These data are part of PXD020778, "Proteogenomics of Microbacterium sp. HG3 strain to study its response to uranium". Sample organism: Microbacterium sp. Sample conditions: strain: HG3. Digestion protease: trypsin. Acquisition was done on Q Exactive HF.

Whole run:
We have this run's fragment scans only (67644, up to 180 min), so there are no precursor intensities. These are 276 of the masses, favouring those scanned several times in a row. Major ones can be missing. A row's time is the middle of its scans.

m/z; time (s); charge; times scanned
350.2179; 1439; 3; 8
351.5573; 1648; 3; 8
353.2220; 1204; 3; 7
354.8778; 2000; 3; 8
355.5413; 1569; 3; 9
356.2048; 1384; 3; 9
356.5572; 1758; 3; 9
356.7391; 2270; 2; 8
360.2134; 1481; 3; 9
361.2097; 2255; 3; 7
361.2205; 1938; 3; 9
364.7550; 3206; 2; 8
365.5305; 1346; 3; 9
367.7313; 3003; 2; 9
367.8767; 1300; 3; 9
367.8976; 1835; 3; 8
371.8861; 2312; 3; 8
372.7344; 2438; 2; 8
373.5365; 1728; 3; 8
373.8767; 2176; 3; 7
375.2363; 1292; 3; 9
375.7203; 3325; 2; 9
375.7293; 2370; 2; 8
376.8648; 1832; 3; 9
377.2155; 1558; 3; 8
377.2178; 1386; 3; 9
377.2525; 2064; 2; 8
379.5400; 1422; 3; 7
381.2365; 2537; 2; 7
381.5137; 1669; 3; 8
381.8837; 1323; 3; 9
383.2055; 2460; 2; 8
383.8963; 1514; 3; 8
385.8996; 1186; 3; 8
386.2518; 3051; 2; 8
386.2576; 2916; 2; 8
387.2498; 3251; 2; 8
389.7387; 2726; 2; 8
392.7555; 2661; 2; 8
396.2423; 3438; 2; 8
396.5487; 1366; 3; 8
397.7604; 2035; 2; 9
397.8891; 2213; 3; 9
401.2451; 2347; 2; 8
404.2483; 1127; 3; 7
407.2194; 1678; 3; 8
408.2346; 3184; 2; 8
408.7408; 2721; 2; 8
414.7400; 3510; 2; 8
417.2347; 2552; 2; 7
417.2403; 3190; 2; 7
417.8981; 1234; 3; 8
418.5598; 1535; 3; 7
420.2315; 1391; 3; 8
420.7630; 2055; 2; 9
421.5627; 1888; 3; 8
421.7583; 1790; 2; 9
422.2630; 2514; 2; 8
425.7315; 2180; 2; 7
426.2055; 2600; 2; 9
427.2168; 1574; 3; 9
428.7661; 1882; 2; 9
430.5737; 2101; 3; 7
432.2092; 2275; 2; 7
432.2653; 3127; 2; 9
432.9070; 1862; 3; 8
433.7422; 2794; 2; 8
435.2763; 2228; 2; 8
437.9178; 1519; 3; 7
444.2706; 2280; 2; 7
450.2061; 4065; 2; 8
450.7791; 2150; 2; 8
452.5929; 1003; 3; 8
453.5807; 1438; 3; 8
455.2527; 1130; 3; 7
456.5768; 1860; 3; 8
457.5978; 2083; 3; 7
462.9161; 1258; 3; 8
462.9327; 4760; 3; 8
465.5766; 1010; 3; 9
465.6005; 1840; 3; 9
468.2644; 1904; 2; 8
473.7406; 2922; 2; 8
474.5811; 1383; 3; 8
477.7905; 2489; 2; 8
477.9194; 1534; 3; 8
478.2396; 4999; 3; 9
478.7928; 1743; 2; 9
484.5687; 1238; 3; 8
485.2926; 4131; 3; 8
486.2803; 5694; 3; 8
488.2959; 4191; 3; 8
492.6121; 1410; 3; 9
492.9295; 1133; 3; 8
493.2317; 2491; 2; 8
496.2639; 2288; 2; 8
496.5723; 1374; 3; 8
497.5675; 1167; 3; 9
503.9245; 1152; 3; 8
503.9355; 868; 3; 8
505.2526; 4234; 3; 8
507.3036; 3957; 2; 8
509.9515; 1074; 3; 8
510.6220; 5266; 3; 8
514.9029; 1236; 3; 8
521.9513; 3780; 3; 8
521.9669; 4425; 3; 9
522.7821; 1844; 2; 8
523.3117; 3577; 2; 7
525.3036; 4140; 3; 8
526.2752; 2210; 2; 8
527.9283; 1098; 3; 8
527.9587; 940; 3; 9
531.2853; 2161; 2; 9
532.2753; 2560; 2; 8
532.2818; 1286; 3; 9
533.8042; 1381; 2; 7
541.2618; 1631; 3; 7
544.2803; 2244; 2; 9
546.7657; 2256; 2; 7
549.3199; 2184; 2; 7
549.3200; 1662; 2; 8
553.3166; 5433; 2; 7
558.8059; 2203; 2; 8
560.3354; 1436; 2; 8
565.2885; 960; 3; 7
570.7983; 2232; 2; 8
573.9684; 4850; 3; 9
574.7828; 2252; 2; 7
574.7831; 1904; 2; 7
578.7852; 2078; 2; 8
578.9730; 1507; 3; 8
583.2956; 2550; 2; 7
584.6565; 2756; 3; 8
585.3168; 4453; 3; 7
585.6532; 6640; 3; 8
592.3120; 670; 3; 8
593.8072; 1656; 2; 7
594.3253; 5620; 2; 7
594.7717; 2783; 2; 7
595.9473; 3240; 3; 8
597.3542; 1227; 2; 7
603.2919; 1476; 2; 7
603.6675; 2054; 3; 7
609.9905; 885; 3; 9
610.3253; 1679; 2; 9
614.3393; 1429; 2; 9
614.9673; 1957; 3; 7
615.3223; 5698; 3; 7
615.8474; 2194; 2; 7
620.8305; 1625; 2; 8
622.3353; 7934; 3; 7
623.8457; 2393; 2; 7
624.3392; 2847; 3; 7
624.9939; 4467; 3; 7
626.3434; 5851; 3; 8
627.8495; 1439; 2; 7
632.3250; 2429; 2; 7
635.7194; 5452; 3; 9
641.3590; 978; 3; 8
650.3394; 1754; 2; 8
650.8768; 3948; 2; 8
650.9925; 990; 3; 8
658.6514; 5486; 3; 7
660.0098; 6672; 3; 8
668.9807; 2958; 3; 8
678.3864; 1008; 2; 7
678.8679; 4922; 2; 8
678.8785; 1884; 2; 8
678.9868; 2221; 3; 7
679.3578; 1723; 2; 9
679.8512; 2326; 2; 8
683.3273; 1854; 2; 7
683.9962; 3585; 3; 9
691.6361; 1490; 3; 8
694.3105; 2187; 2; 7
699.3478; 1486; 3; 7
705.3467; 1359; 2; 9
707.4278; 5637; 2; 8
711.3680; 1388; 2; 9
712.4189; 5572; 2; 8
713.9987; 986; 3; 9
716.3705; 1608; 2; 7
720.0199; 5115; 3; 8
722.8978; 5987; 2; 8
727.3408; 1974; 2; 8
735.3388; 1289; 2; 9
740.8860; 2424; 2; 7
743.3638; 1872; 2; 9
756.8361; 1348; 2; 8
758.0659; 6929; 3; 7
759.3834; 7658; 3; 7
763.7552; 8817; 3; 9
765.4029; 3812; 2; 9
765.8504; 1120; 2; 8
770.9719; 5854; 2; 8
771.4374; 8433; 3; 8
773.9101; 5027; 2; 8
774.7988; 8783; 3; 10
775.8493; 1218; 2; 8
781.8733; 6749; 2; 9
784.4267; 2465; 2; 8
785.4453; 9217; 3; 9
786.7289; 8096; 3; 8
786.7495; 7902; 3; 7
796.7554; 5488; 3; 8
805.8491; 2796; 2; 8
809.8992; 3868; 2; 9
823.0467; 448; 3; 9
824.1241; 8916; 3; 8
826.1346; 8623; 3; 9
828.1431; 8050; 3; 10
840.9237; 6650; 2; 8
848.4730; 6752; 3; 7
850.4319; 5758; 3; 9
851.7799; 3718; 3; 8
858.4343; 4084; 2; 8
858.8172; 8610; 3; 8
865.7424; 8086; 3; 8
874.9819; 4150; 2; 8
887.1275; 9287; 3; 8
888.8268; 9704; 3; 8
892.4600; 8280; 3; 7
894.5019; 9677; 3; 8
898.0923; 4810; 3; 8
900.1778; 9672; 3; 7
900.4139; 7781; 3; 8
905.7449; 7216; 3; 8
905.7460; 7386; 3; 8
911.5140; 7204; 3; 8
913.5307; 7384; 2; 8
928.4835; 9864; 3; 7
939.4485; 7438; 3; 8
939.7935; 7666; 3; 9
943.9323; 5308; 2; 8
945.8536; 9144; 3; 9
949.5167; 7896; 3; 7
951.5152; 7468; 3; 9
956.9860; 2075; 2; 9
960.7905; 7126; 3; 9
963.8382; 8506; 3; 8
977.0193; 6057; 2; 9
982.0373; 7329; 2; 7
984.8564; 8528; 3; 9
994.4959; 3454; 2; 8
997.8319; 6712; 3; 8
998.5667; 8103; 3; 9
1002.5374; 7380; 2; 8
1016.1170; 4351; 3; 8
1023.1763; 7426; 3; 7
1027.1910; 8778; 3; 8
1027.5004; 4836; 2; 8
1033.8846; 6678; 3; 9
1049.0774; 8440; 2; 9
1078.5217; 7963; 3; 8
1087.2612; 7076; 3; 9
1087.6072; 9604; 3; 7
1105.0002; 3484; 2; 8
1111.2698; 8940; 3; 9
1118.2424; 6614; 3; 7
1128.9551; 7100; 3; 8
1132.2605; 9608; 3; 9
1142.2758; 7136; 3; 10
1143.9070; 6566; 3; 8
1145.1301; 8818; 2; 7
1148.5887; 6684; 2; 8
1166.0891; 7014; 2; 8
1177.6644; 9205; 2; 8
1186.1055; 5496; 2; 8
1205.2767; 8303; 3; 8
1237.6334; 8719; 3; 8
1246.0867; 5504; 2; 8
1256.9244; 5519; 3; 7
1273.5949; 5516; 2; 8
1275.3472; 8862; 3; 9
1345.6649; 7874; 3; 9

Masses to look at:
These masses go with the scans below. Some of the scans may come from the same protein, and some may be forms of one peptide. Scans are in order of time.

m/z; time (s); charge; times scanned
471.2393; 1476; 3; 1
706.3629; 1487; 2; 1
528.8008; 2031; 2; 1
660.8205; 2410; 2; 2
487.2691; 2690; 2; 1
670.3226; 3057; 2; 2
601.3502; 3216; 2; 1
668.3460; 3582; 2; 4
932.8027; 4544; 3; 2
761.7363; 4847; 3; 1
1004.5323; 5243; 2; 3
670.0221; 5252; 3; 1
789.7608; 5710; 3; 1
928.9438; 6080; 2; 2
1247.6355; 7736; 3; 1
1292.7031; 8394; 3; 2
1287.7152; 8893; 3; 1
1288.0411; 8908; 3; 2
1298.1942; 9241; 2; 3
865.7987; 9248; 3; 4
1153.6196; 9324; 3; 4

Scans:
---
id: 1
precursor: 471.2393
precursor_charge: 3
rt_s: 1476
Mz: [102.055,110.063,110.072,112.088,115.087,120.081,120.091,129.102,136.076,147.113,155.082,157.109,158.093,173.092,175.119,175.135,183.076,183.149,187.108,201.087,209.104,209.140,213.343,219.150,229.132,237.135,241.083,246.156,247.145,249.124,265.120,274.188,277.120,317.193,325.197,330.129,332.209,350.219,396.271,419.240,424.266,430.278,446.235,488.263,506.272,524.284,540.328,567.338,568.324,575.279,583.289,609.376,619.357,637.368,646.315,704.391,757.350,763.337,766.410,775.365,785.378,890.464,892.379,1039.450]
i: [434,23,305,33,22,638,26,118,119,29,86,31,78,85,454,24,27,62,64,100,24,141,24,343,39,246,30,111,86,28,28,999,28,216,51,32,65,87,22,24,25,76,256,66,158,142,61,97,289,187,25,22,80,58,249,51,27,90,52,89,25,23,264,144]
Annotated peaks: 102.055 E immonium, 110.072 H immonium, 112.088 R-NH3 immonium, 157.109 y1-H2O, 158.093 y1-NH3, 175.119 y1, 209.140 a2, 229.132 y2-NH3, 237.135 b2, 246.156 y2, 317.193 y3, 330.129 int. EAE, 332.209 b3-H2O, 350.219 b3, 419.240 b4-H2O, 446.235 y4, 506.272 b5-H2O, 524.284 b5, 575.279 y5, 609.376 a6, 619.357 b6-H2O, 637.368 b6, 646.315 y6, 757.350 y7-H2O, 766.410 b7, 775.365 y7
Top hit: HVISSLEAEEAAR
Confidence: 90%
Source protein: ABC transporter ATP-binding protein/permease (NMQ05_05535, A0ACD4B985, Microbacterium maritypicum)

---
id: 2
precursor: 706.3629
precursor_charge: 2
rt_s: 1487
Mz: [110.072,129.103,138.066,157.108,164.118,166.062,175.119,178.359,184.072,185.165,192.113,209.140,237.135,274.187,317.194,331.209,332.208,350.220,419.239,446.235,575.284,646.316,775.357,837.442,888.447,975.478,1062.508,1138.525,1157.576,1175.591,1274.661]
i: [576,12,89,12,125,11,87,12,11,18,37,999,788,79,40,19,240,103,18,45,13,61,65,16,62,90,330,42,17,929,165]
The same neutral mass as scan 1, in a different charge state and at about the same time. Shared peaks include that scan's b2, b3, y1, y3, y4, y5, y6 and y7.
Annotated peaks: 110.072 H immonium, 157.108 y1-H2O, 175.119 y1, 209.140 a2, 237.135 b2, 317.194 y3, 332.208 b3-H2O, 350.220 b3, 419.239 b4-H2O, 446.235 y4, 575.284 y5, 646.316 y6, 775.357 y7, 837.442 b8, 888.447 y8, 975.478 y9, 1062.508 y10, 1157.576 y11-H2O, 1175.591 y11, 1274.661 y12
Top hit: HVISSLEAEEAAR
Confidence: 99%
Source protein: ABC transporter ATP-binding protein/permease (NMQ05_05535, A0ACD4B985, Microbacterium maritypicum)

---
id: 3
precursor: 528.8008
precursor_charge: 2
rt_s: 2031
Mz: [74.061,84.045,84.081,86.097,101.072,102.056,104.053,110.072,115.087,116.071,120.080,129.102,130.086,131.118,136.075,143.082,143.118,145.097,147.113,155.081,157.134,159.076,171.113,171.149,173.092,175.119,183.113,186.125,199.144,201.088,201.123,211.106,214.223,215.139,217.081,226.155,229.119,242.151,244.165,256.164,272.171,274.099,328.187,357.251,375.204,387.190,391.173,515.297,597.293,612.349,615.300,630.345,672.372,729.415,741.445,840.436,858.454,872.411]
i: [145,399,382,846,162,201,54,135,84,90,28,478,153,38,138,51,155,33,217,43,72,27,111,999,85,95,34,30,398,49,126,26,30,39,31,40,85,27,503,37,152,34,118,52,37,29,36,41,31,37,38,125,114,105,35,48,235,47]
Annotated peaks: 74.061 T immonium, 84.045 E-H2O immonium, 84.081 K-NH3 immonium, 86.097 L/I immonium, 102.056 E immonium, 129.102 y1-H2O, 130.086 y1-NH3, 147.113 y1, 159.076 int. GT, 171.149 a2, 199.144 b2, 201.123 int. VE-CO, 211.106 int. VE-H2O, 217.081 int. TD, 226.155 y2-H2O, 229.119 int. VE, 244.165 y2, 328.187 b3, 357.251 y3, 387.190 int. EVGT, 630.345 y6, 729.415 y7, 858.454 y8
Top hit: VVEVGTDIPK
Confidence: 99%

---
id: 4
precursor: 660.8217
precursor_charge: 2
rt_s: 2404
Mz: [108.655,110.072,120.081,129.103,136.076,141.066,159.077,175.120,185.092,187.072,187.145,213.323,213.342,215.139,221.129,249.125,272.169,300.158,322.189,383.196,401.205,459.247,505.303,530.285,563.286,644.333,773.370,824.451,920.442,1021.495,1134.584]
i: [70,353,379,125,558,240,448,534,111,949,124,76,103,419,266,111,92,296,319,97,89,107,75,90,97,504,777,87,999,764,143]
Annotated peaks: 110.072 H immonium, 120.081 F immonium, 159.077 a2, 175.120 y1, 187.072 b2, 187.145 int. LT-CO, 215.139 int. LT, 221.129 int. TF-CO, 249.125 int. TF, 300.158 b3, 322.189 y2, 383.196 b4-H2O, 401.205 b4, 459.247 y3, 530.285 y4, 644.333 y5, 773.370 y6, 920.442 y7, 1021.495 y8, 1134.584 y9
Top hit: GELTFENAHFR
Confidence: 99%
Source protein: a variant or close relative of ABC transporter ATP-binding protein/permease (NMQ05_05535, A0ACD4B985, Microbacterium maritypicum)

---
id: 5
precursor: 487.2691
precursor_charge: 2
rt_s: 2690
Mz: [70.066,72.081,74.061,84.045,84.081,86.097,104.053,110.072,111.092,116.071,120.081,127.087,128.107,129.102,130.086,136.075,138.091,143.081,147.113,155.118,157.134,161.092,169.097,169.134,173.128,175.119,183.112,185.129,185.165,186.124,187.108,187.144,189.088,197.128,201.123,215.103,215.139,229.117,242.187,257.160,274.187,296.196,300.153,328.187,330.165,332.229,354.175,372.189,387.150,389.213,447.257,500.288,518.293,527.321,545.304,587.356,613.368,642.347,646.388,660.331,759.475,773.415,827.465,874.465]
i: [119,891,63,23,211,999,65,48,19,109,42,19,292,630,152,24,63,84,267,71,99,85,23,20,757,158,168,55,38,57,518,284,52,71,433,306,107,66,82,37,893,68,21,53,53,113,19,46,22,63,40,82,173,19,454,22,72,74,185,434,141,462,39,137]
Annotated peaks: 72.081 V immonium, 74.061 T immonium, 86.097 L/I immonium, 173.128 a2, 175.119 y1, 183.112 b2-H2O, 187.108 int. VD-CO, 187.144 int. TL-CO, 197.128 int. TL-H2O, 201.123 b2, 215.103 int. VD, 215.139 int. TL, 229.117 int. LD, 257.160 y2-NH3, 274.187 y2, 296.196 b3-H2O, 330.165 int. TLD, 372.189 y3-NH3, 387.150 int. DGVD, 389.213 y3, 545.304 y5, 660.331 y6, 773.415 y7, 874.465 y8
Top hit: VTLDGVDVR
Confidence: 99%
Source protein: ABC transporter ATP-binding protein/permease (NMQ05_05535, A0ACD4B985, Microbacterium maritypicum)

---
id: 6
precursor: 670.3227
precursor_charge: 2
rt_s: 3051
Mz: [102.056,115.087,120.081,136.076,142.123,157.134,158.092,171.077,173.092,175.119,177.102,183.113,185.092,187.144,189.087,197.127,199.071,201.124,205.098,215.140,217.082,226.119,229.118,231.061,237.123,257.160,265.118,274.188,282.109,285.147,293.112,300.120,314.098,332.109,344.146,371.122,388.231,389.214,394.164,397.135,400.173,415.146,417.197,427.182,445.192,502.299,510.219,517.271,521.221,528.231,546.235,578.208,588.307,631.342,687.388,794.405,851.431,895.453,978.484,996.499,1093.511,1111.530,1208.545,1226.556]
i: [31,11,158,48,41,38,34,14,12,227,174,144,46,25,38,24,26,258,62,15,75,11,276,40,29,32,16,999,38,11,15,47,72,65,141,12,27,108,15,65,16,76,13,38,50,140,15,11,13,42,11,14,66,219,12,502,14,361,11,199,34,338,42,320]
Annotated peaks: 102.056 E immonium, 136.076 Y immonium, 158.092 y1-NH3, 175.119 y1, 189.087 int. DT-CO, 199.071 int. DT-H2O, 201.124 a2, 217.082 int. DT, 229.118 b2, 231.061 int. DD, 237.123 int. TY-CO, 257.160 y2-NH3, 265.118 int. TY, 274.188 y2, 293.112 int. YE, 314.098 int. DDT-H2O, 332.109 int. DDT, 344.146 b3, 389.214 y3, 394.164 int. TYE, 417.197 a4, 427.182 b4-H2O, 445.192 b4, 502.299 y4, 521.221 int. YEID, 528.231 b5-H2O, 631.342 y5, 794.405 y6, 895.453 y7, 978.484 y8-H2O, 996.499 y8, 1093.511 y9-H2O, 1111.530 y9, 1208.545 y10-H2O, 1226.556 y10
Top hit: IDDTTYEIDVR
Confidence: 99%

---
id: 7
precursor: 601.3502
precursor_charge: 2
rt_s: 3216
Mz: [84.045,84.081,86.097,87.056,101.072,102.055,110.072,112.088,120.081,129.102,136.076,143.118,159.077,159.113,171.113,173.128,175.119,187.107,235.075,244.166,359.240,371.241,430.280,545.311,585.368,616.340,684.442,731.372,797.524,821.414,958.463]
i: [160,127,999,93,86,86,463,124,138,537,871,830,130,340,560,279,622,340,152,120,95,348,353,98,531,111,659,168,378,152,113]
Annotated peaks: 86.097 L/I immonium, 112.088 R-NH3 immonium, 143.118 a2, 159.077 int. AS, 171.113 b2, 175.119 y1, 235.075 int. SM[+15.9949], 371.241 y3, 585.368 y5, 684.442 y6, 797.524 y7
Top hit: VASM[+15.9949]IVTLPVR
Confidence: 99%
Source protein: Site-2 protease family protein (NMQ05_10645, A0ACD4B264, Microbacterium maritypicum)

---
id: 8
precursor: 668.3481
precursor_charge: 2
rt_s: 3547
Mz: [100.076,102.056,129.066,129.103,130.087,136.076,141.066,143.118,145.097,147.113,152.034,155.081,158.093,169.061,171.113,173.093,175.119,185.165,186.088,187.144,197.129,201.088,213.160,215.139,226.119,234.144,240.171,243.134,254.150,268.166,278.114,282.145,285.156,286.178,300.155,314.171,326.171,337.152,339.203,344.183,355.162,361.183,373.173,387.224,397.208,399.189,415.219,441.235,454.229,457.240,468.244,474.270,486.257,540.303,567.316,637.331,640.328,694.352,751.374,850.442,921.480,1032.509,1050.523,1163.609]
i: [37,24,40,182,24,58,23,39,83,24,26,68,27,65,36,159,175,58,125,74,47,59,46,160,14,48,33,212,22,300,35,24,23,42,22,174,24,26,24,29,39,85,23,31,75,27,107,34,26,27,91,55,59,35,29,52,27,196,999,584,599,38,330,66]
Annotated peaks: 102.056 E immonium, 136.076 Y immonium, 143.118 int. AV-CO, 145.097 a2, 155.081 b2-H2O, 158.093 y1-NH3, 171.113 int. AV, 173.093 b2, 175.119 y1, 187.144 int. TL-CO, 197.129 int. TL-H2O, 201.088 int. EA, 215.139 int. TL, 243.134 int. LE, 268.166 b3-H2O, 278.114 int. GGY, 282.145 int. EAV-H2O, 285.156 int. AVGG, 286.178 b3, 300.155 int. EAV, 314.171 int. LEA, 326.171 int. TLE-H2O, 344.183 int. TLE, 361.183 y3, 387.224 a4, 397.208 b4-H2O, 415.219 b4, 457.240 y4-NH3, 468.244 b5-H2O, 474.270 y4, 486.257 b5, 567.316 b6-H2O, 637.331 y5, 694.352 y6, 751.374 y7, 850.442 y8, 921.480 y9, 1032.509 y10-H2O, 1050.523 y10, 1163.609 y11
Top hit: ATLEAVGGYLGER
Confidence: 99%
Source protein: Phosphoenolpyruvate-protein phosphotransferase (ptsP, A0AAJ5VDB5, Microbacterium maritypicum)

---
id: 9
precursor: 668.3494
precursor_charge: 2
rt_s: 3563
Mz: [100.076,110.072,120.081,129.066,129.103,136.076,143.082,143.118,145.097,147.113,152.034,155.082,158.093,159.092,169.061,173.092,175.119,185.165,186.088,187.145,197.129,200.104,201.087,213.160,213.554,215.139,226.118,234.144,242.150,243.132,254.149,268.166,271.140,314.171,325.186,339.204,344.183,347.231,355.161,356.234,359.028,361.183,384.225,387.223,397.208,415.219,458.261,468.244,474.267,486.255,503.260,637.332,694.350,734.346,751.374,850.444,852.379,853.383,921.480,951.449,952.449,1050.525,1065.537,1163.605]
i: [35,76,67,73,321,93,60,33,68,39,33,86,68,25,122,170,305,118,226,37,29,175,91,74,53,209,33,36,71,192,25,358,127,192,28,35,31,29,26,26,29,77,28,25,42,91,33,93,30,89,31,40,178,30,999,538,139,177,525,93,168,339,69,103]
The same precursor as scan 8 and at about the same time. The peaks in common include scan 8's y4, y5, y6, y7, y8, y9, y10 and y11.
Annotated peaks: 136.076 Y immonium, 145.097 a2, 155.082 b2-H2O, 158.093 y1-NH3, 173.092 b2, 175.119 y1, 187.145 int. TL-CO, 197.129 int. TL-H2O, 201.087 int. EA, 215.139 int. TL, 243.132 int. LE, 268.166 b3-H2O, 314.171 int. LEA, 344.183 int. TLE, 361.183 y3, 387.223 a4, 397.208 b4-H2O, 415.219 b4, 458.261 a5, 468.244 b5-H2O, 474.267 y4, 486.255 b5, 637.332 y5, 694.350 y6, 734.346 y7-NH3, 751.374 y7, 850.444 y8, 921.480 y9, 1050.525 y10, 1163.605 y11
Top hit: ATLEAVGGYLGER
Confidence: 99%
Source protein: Phosphoenolpyruvate-protein phosphotransferase (ptsP, A0AAJ5VDB5, Microbacterium maritypicum)
Likely also present: AAGALVSFDVNDR (2+, m/z 667.84): 143.082 b2, 200.104 b3, 271.140 b4, 384.225 b5, 503.260 y4, 852.379 y7, 951.449 y8

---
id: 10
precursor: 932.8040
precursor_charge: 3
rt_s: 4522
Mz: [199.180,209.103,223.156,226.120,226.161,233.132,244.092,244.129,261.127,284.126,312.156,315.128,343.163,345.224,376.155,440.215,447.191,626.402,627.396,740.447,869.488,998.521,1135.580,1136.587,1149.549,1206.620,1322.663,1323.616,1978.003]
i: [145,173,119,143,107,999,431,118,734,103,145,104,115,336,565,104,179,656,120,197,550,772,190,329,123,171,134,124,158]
Annotated peaks: 209.103 int. AH, 233.132 a2, 244.092 int. EN, 244.129 int. DK, 261.127 b2, 312.156 b3-CH4SO, 315.128 int. DAGA, 343.163 int. LND, 345.224 y3, 376.155 b3, 440.215 b5-CH4SO, 447.191 b4, 626.402 y6, 740.447 y7, 869.488 y8, 998.521 y9, 1135.580 y10, 1136.587 y10 13C, 1206.620 y11
Top hit: M[+15.9949]LDAGADKPLAFLNDAHEENPALGLR at M+2
Confidence: 85%
Runners-up: M[+15.9949]LDAGADKPLAFLN[+0.9840]DAHEENPALGLR at M+1 (confidence 5%)
The 1 Da shift has two readings: isotope or deamidation.
Source protein: Phosphoenolpyruvate-protein phosphotransferase (ptsP, A0AAJ5VDB5, Microbacterium maritypicum)

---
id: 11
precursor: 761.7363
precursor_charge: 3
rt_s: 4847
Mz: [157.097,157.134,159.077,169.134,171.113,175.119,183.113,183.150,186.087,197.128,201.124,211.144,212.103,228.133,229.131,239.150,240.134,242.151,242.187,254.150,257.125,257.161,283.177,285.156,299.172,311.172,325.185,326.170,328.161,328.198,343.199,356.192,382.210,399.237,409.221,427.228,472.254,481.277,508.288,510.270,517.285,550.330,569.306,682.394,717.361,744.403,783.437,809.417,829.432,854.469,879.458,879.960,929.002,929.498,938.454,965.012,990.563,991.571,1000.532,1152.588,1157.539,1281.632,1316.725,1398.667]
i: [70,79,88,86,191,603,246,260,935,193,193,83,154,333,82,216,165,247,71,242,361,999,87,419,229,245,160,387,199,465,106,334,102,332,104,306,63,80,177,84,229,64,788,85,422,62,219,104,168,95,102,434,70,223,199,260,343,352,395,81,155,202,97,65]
Annotated peaks: 175.119 y1, 186.087 b3, 228.133 int. AGV, 242.151 int. VAA, 257.161 a4, 285.156 b4, 299.172 int. AGVA, 325.185 int. TLQ-H2O, 328.198 a5, 343.199 int. TLQ, 356.192 b5, 399.237 a6, 409.221 b6-H2O, 427.228 b6, 508.288 b7-H2O, 517.285 y4, 717.361 y6, 879.458 y17++, 929.002 y18++, 1157.539 y10-NH3
Top hit: GAGVAAVTGALGALTLQDAEGRER
Confidence: 90%

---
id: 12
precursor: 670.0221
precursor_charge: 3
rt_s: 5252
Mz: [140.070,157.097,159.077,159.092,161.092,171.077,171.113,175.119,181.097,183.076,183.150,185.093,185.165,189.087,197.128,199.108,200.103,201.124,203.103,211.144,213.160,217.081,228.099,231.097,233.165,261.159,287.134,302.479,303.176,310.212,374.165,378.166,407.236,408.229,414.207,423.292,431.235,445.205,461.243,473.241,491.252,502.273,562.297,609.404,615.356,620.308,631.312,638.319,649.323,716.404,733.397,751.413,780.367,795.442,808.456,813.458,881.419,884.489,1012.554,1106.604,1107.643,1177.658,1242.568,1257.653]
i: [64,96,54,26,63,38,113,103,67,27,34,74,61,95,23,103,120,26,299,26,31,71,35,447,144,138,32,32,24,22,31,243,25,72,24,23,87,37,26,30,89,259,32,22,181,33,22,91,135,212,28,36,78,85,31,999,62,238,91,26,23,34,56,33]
Annotated peaks: 159.077 int. SA, 171.113 int. PT-CO, 175.119 y1, 181.097 int. PT-H2O, 199.108 int. PT, 200.103 int. AQ, 201.124 int. LS, 203.103 a2, 231.097 b2, 233.165 int. FL-CO, 261.159 int. FL, 287.134 int. SAQ, 303.176 y2, 374.165 int. SSAQ, 378.166 b3, 407.236 y7++, 408.229 int. FLF, 414.207 y3-NH3, 431.235 y3, 473.241 b4-H2O, 491.252 b4, 502.273 y4, 615.356 y5, 620.308 b5-H2O, 638.319 b5, 716.404 y6, 733.397 b6-H2O, 795.442 y7-H2O, 813.458 y7, 884.489 y8, 1012.554 y9, 1257.653 y12
Top hit: TEFLFLSSAQAPTIAQQR
Confidence: 99%
Source protein: Phosphoenolpyruvate-protein phosphotransferase (ptsP, A0AAJ5VDB5, Microbacterium maritypicum)

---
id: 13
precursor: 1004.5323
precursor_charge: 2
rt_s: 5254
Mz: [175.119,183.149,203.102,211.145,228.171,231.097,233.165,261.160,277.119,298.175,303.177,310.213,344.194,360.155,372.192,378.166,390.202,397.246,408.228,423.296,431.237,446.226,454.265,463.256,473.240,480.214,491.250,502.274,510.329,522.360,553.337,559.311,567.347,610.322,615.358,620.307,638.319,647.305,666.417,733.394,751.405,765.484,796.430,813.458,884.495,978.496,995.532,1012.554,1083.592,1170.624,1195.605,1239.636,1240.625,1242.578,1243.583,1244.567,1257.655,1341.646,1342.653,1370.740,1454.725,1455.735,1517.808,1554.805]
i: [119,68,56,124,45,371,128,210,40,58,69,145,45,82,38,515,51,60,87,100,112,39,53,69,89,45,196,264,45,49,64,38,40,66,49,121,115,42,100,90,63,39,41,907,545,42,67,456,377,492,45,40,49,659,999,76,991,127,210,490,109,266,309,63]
The same neutral mass as scan 12, at another charge and at about the same time. Recurring here: that scan's y2, y3, y4, y5, y7, y8, y9 and y12.
Annotated peaks: 175.119 y1, 203.102 a2, 231.097 b2, 233.165 int. FL-CO, 261.160 int. FL, 277.119 int. EF, 303.177 y2, 360.155 b3-H2O, 372.192 int. EFL-H2O, 378.166 b3, 390.202 int. EFL, 408.228 int. FLF, 431.237 y3, 463.256 a4, 473.240 b4-H2O, 491.250 b4, 502.274 y4, 610.322 a5, 615.358 y5, 620.307 b5-H2O, 638.319 b5, 733.394 b6-H2O, 751.405 b6, 796.430 y7-NH3, 813.458 y7, 884.495 y8, 978.496 b9-H2O, 995.532 parent-H2O++, 1012.554 y9, 1083.592 y10, 1170.624 y11, 1195.605 b11, 1239.636 y12-H2O, 1240.625 y12-NH3, 1257.655 y12, 1370.740 y13, 1517.808 y14
Top hit: TEFLFLSSAQAPTIAQQR
Confidence: 99%
Source protein: Phosphoenolpyruvate-protein phosphotransferase (ptsP, A0AAJ5VDB5, Microbacterium maritypicum)

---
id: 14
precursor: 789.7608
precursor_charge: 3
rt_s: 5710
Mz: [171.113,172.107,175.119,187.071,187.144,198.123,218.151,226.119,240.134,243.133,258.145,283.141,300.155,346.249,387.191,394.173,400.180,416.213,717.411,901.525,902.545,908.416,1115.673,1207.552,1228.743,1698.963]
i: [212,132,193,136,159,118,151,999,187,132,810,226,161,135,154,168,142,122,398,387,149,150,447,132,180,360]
Annotated peaks: 171.113 int. GL, 187.071 int. EG, 198.123 int. PQ-CO, 218.151 y2, 226.119 int. PQ, 240.134 b3-H2O, 243.133 int. LE, 258.145 b3, 283.141 int. GPQ, 300.155 int. GLE, 346.249 y3, 387.191 b4, 400.180 int. QPSS, 717.411 y6, 901.525 y8, 1115.673 y10, 1228.743 y11, 1698.963 y16
Top hit: SGLEGPQPSSQALTLLAELEKAK
Confidence: 90%

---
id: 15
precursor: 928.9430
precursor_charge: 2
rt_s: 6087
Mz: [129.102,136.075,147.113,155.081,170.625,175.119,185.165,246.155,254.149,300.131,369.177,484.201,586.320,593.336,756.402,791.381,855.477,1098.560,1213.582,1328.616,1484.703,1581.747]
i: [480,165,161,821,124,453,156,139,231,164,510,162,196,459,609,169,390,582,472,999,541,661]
Annotated peaks: 136.075 Y immonium, 155.081 int. PG, 175.119 y1, 246.155 y2, 254.149 int. PGV, 369.177 int. PGVD, 484.201 int. PGVDD, 593.336 y5, 756.402 y6, 791.381 y14++, 855.477 y7, 1098.560 y9, 1213.582 y10, 1328.616 y11, 1484.703 y13, 1581.747 y14
Top hit: GAFPGVDDNEVYSFLAR
Confidence: 99%

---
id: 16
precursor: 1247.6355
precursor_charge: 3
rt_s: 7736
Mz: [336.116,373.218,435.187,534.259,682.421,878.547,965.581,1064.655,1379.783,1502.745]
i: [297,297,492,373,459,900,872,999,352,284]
Annotated peaks: 336.116 int. DGY, 373.218 y3, 435.187 int. DGYV, 682.421 y6, 878.547 y8, 965.581 y9, 1064.655 y10, 1379.783 y13
Top hit: VIDGYVVDIDAEDDADRALSEVESVVSPVPVLPTR at M+1
Confidence: 60%

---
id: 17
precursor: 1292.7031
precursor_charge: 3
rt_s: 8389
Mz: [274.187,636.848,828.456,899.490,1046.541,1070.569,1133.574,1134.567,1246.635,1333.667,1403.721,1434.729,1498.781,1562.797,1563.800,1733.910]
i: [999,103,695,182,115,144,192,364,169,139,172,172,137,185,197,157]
Annotated peaks: 274.187 y2, 828.456 y8, 899.490 y9, 1046.541 y10, 1133.574 y11, 1246.635 y12, 1333.667 y13, 1434.729 y14, 1498.781 y16-CH4SO, 1562.797 y16, 1563.800 y16 13C, 1733.910 b18
Top hit: LGKPVGIC[+57.0215]GEAAADPLLAVVLVGLGATSLSM[+15.9949]APSALADVR
Confidence: 90%
Source protein: Phosphoenolpyruvate-protein phosphotransferase (ptsP, A0AAJ5VDB5, Microbacterium maritypicum)

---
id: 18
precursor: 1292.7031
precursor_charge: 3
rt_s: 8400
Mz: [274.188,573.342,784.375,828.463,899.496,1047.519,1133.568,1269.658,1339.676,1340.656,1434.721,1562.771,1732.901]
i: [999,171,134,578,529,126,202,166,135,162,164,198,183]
The same precursor as scan 17 and at about the same time. The peaks in common include that scan's y2, y8, y9, y11 and y14.
Annotated peaks: 274.188 y2, 573.342 y5, 828.463 y8, 899.496 y9, 1133.568 y11, 1339.676 b14, 1434.721 y14, 1732.901 y18
Top hit: LGKPVGIC[+57.0215]GEAAADPLLAVVLVGLGATSLSM[+15.9949]APSALADVR
Confidence: 60%
Source protein: Phosphoenolpyruvate-protein phosphotransferase (ptsP, A0AAJ5VDB5, Microbacterium maritypicum), if the peptide is right

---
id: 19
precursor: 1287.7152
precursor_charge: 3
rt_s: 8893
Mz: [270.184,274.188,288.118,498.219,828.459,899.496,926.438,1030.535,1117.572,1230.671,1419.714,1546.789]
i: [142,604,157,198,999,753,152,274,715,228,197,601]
Annotated peaks: 270.184 int. VGI, 274.188 y2, 828.459 y8, 899.496 y9, 1030.535 y10, 1117.572 y11, 1230.671 y38+++, 1546.789 y16
Top hit: LGKPVGIC[+57.0215]GEAAADPLLAVVLVGLGATSLSMAPSALADVR at M+1
Confidence: 60%
Source protein: Phosphoenolpyruvate-protein phosphotransferase (ptsP, A0AAJ5VDB5, Microbacterium maritypicum), if the peptide is right

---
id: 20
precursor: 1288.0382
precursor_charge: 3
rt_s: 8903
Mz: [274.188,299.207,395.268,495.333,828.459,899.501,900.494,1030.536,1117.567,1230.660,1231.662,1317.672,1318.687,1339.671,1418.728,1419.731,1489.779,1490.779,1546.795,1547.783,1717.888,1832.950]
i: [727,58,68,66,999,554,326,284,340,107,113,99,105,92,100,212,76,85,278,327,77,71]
Annotated peaks: 274.188 y2, 299.207 b3, 395.268 int. PLLA, 495.333 b5, 828.459 y8, 899.501 y9, 1030.536 y10, 1117.567 y11, 1230.660 y12, 1231.662 y12 13C, 1317.672 y13, 1318.687 y13 13C, 1339.671 b14, 1418.728 y14, 1419.731 y14 13C, 1489.779 y15, 1490.779 y15 13C, 1546.795 y16
Top hit: LGKPVGIC[+57.0215]GEAAADPLLAVVLVGLGATSLSMAPSALADVR at M+2
Confidence: 90%
Source protein: Phosphoenolpyruvate-protein phosphotransferase (ptsP, A0AAJ5VDB5, Microbacterium maritypicum)

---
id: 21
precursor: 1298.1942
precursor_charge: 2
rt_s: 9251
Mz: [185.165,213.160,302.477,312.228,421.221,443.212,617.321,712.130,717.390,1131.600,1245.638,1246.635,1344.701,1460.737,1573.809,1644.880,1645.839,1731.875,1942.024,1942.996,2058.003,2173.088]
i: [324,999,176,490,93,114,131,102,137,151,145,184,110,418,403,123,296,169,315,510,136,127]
Annotated peaks: 185.165 a2, 213.160 b2, 312.228 b3, 443.212 int. VLDD, 617.321 y5, 1245.638 y11, 1246.635 y11 13C, 1344.701 y12
Top hit: VLVLDDPLSALDVDTEALVEEALR
Confidence: 60%
Source protein: ABC transporter ATP-binding protein/permease (NMQ05_05535, A0ACD4B985, Microbacterium maritypicum), if the peptide is right

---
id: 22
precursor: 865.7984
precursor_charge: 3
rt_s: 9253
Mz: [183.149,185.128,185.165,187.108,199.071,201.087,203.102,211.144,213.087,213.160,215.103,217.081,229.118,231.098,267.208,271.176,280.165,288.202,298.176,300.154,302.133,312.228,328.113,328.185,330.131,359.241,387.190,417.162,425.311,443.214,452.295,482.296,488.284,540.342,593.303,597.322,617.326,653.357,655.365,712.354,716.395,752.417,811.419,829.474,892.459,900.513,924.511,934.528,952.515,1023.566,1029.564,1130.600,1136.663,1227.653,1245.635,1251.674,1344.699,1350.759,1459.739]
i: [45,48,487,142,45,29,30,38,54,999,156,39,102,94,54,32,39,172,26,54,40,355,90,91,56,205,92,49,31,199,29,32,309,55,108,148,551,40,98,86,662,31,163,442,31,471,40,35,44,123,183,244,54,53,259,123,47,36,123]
Annotated peaks: 183.149 int. PL-CO, 185.128 int. AL, 185.165 a2, 187.108 int. DV-CO, 199.071 int. DT-H2O, 201.087 int. EA, 203.102 int. TE-CO, 211.144 int. PL, 213.087 int. DP, 213.160 b2, 215.103 int. DV, 217.081 int. DT, 229.118 int. LD, 231.098 int. TE, 271.176 y2-NH3, 280.165 int. PLS-H2O, 288.202 y2, 298.176 int. PLS, 300.154 int. ALD, 302.133 int. TEA, 312.228 b3, 328.113 int. DDP, 328.185 int. VLD, 330.131 int. DVD, 359.241 y3, 387.190 int. SALD, 417.162 int. DTEA, 425.311 b4, 443.214 int. VLDD, 482.296 int. PLSAL, 488.284 y4, 540.342 b5, 597.322 int. PLSALD, 617.326 y5, 655.365 b6, 716.395 y6, 752.417 b7, 829.474 y7, 900.513 y8, 934.528 b9-H2O, 1023.566 b10, 1029.564 y9, 1130.600 y10, 1136.663 b11, 1245.635 y11, 1251.674 b12, 1344.699 y12, 1350.759 b13, 1459.739 y13
Top hit: VLVLDDPLSALDVDTEALVEEALR
Confidence: 99%
Source protein: ABC transporter ATP-binding protein/permease (NMQ05_05535, A0ACD4B985, Microbacterium maritypicum)

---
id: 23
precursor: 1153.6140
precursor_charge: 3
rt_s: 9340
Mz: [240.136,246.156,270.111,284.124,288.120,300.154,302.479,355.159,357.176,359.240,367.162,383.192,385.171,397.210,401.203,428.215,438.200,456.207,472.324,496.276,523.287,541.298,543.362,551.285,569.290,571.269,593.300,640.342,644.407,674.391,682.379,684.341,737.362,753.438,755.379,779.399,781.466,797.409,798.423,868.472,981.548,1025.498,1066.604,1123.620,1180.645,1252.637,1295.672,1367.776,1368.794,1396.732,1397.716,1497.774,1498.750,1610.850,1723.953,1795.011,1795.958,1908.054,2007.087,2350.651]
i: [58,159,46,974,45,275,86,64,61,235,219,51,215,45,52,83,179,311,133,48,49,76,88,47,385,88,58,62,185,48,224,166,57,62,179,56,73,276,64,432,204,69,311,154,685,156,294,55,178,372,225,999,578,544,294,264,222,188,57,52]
Annotated peaks: 240.136 int. APA, 246.156 y2, 284.124 int. PAD, 288.120 int. ADT, 300.154 b3, 355.159 int. APAD, 357.176 int. LDQ, 359.240 y3, 385.171 int. PADT, 397.210 b4, 401.203 int. DTAL, 456.207 int. PADTA, 472.324 y4, 543.362 y5, 569.290 int. PADTAL, 644.407 y6, 781.466 y7, 797.409 y16-NH3++, 1066.604 y10, 1123.620 y11, 1180.645 y12, 1295.672 y13, 1396.732 y14, 1497.774 y15, 1610.850 y16, 1723.953 y17, 1908.054 y19
Top hit: DLAPADTALLDLDQVLALITTDGGPTSHTAILAR
Confidence: 95%
Source protein: Phosphoenolpyruvate-protein phosphotransferase (ptsP, A0AAJ5VDB5, Microbacterium maritypicum)

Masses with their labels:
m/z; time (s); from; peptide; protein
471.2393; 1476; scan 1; HVISSLEAEEAAR; ABC transporter ATP-binding protein/permease (A0ACD4B985)
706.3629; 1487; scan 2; HVISSLEAEEAAR; ABC transporter ATP-binding protein/permease (A0ACD4B985)
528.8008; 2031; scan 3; VVEVGTDIPK; -
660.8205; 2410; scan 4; GELTFENAHFR; a variant or close relative of ABC transporter ATP-binding protein/permease (A0ACD4B985)
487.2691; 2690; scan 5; VTLDGVDVR; ABC transporter ATP-binding protein/permease (A0ACD4B985)
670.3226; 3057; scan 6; IDDTTYEIDVR; -
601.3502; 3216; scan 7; VASM[+15.9949]IVTLPVR; Site-2 protease family protein (A0ACD4B264)
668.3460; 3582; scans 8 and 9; ATLEAVGGYLGER; ptsP
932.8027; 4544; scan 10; M[+15.9949]LDAGADKPLAFLNDAHEENPALGLR at M+2; ptsP
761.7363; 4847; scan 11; GAGVAAVTGALGALTLQDAEGRER; -
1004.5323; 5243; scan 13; TEFLFLSSAQAPTIAQQR; ptsP
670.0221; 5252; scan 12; TEFLFLSSAQAPTIAQQR; ptsP
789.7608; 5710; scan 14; SGLEGPQPSSQALTLLAELEKAK; -
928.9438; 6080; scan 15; GAFPGVDDNEVYSFLAR; -
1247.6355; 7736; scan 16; VIDGYVVDIDAEDDADRALSEVESVVSPVPVLPTR at M+1 (uncertain); -
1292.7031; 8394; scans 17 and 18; LGKPVGIC[+57.0215]GEAAADPLLAVVLVGLGATSLSM[+15.9949]APSALADVR; ptsP
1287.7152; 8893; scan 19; LGKPVGIC[+57.0215]GEAAADPLLAVVLVGLGATSLSMAPSALADVR at M+1 (uncertain); ptsP, if the peptide is right
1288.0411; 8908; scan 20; LGKPVGIC[+57.0215]GEAAADPLLAVVLVGLGATSLSMAPSALADVR at M+2; ptsP
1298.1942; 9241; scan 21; VLVLDDPLSALDVDTEALVEEALR (uncertain); ABC transporter ATP-binding protein/permease (A0ACD4B985), if the peptide is right
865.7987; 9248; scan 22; VLVLDDPLSALDVDTEALVEEALR; ABC transporter ATP-binding protein/permease (A0ACD4B985)
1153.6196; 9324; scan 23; DLAPADTALLDLDQVLALITTDGGPTSHTAILAR; ptsP

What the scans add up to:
- Scans 1, 2, 4, 5 and 22: 4 peptides of ABC transporter ATP-binding protein/permease (NMQ05_05535, A0ACD4B985, Microbacterium maritypicum) or of its close relatives. Scan 21 may belong here too.
- Scans 8, 9, 10, 12, 13, 17, 20 and 23: 5 peptides of Phosphoenolpyruvate-protein phosphotransferase (ptsP, A0AAJ5VDB5, Microbacterium maritypicum). These scans cover residues 109-121, 157-190, 287-304, 323-348 and 475-514 of its 561 residues. Scans 18 and 19 may belong here too.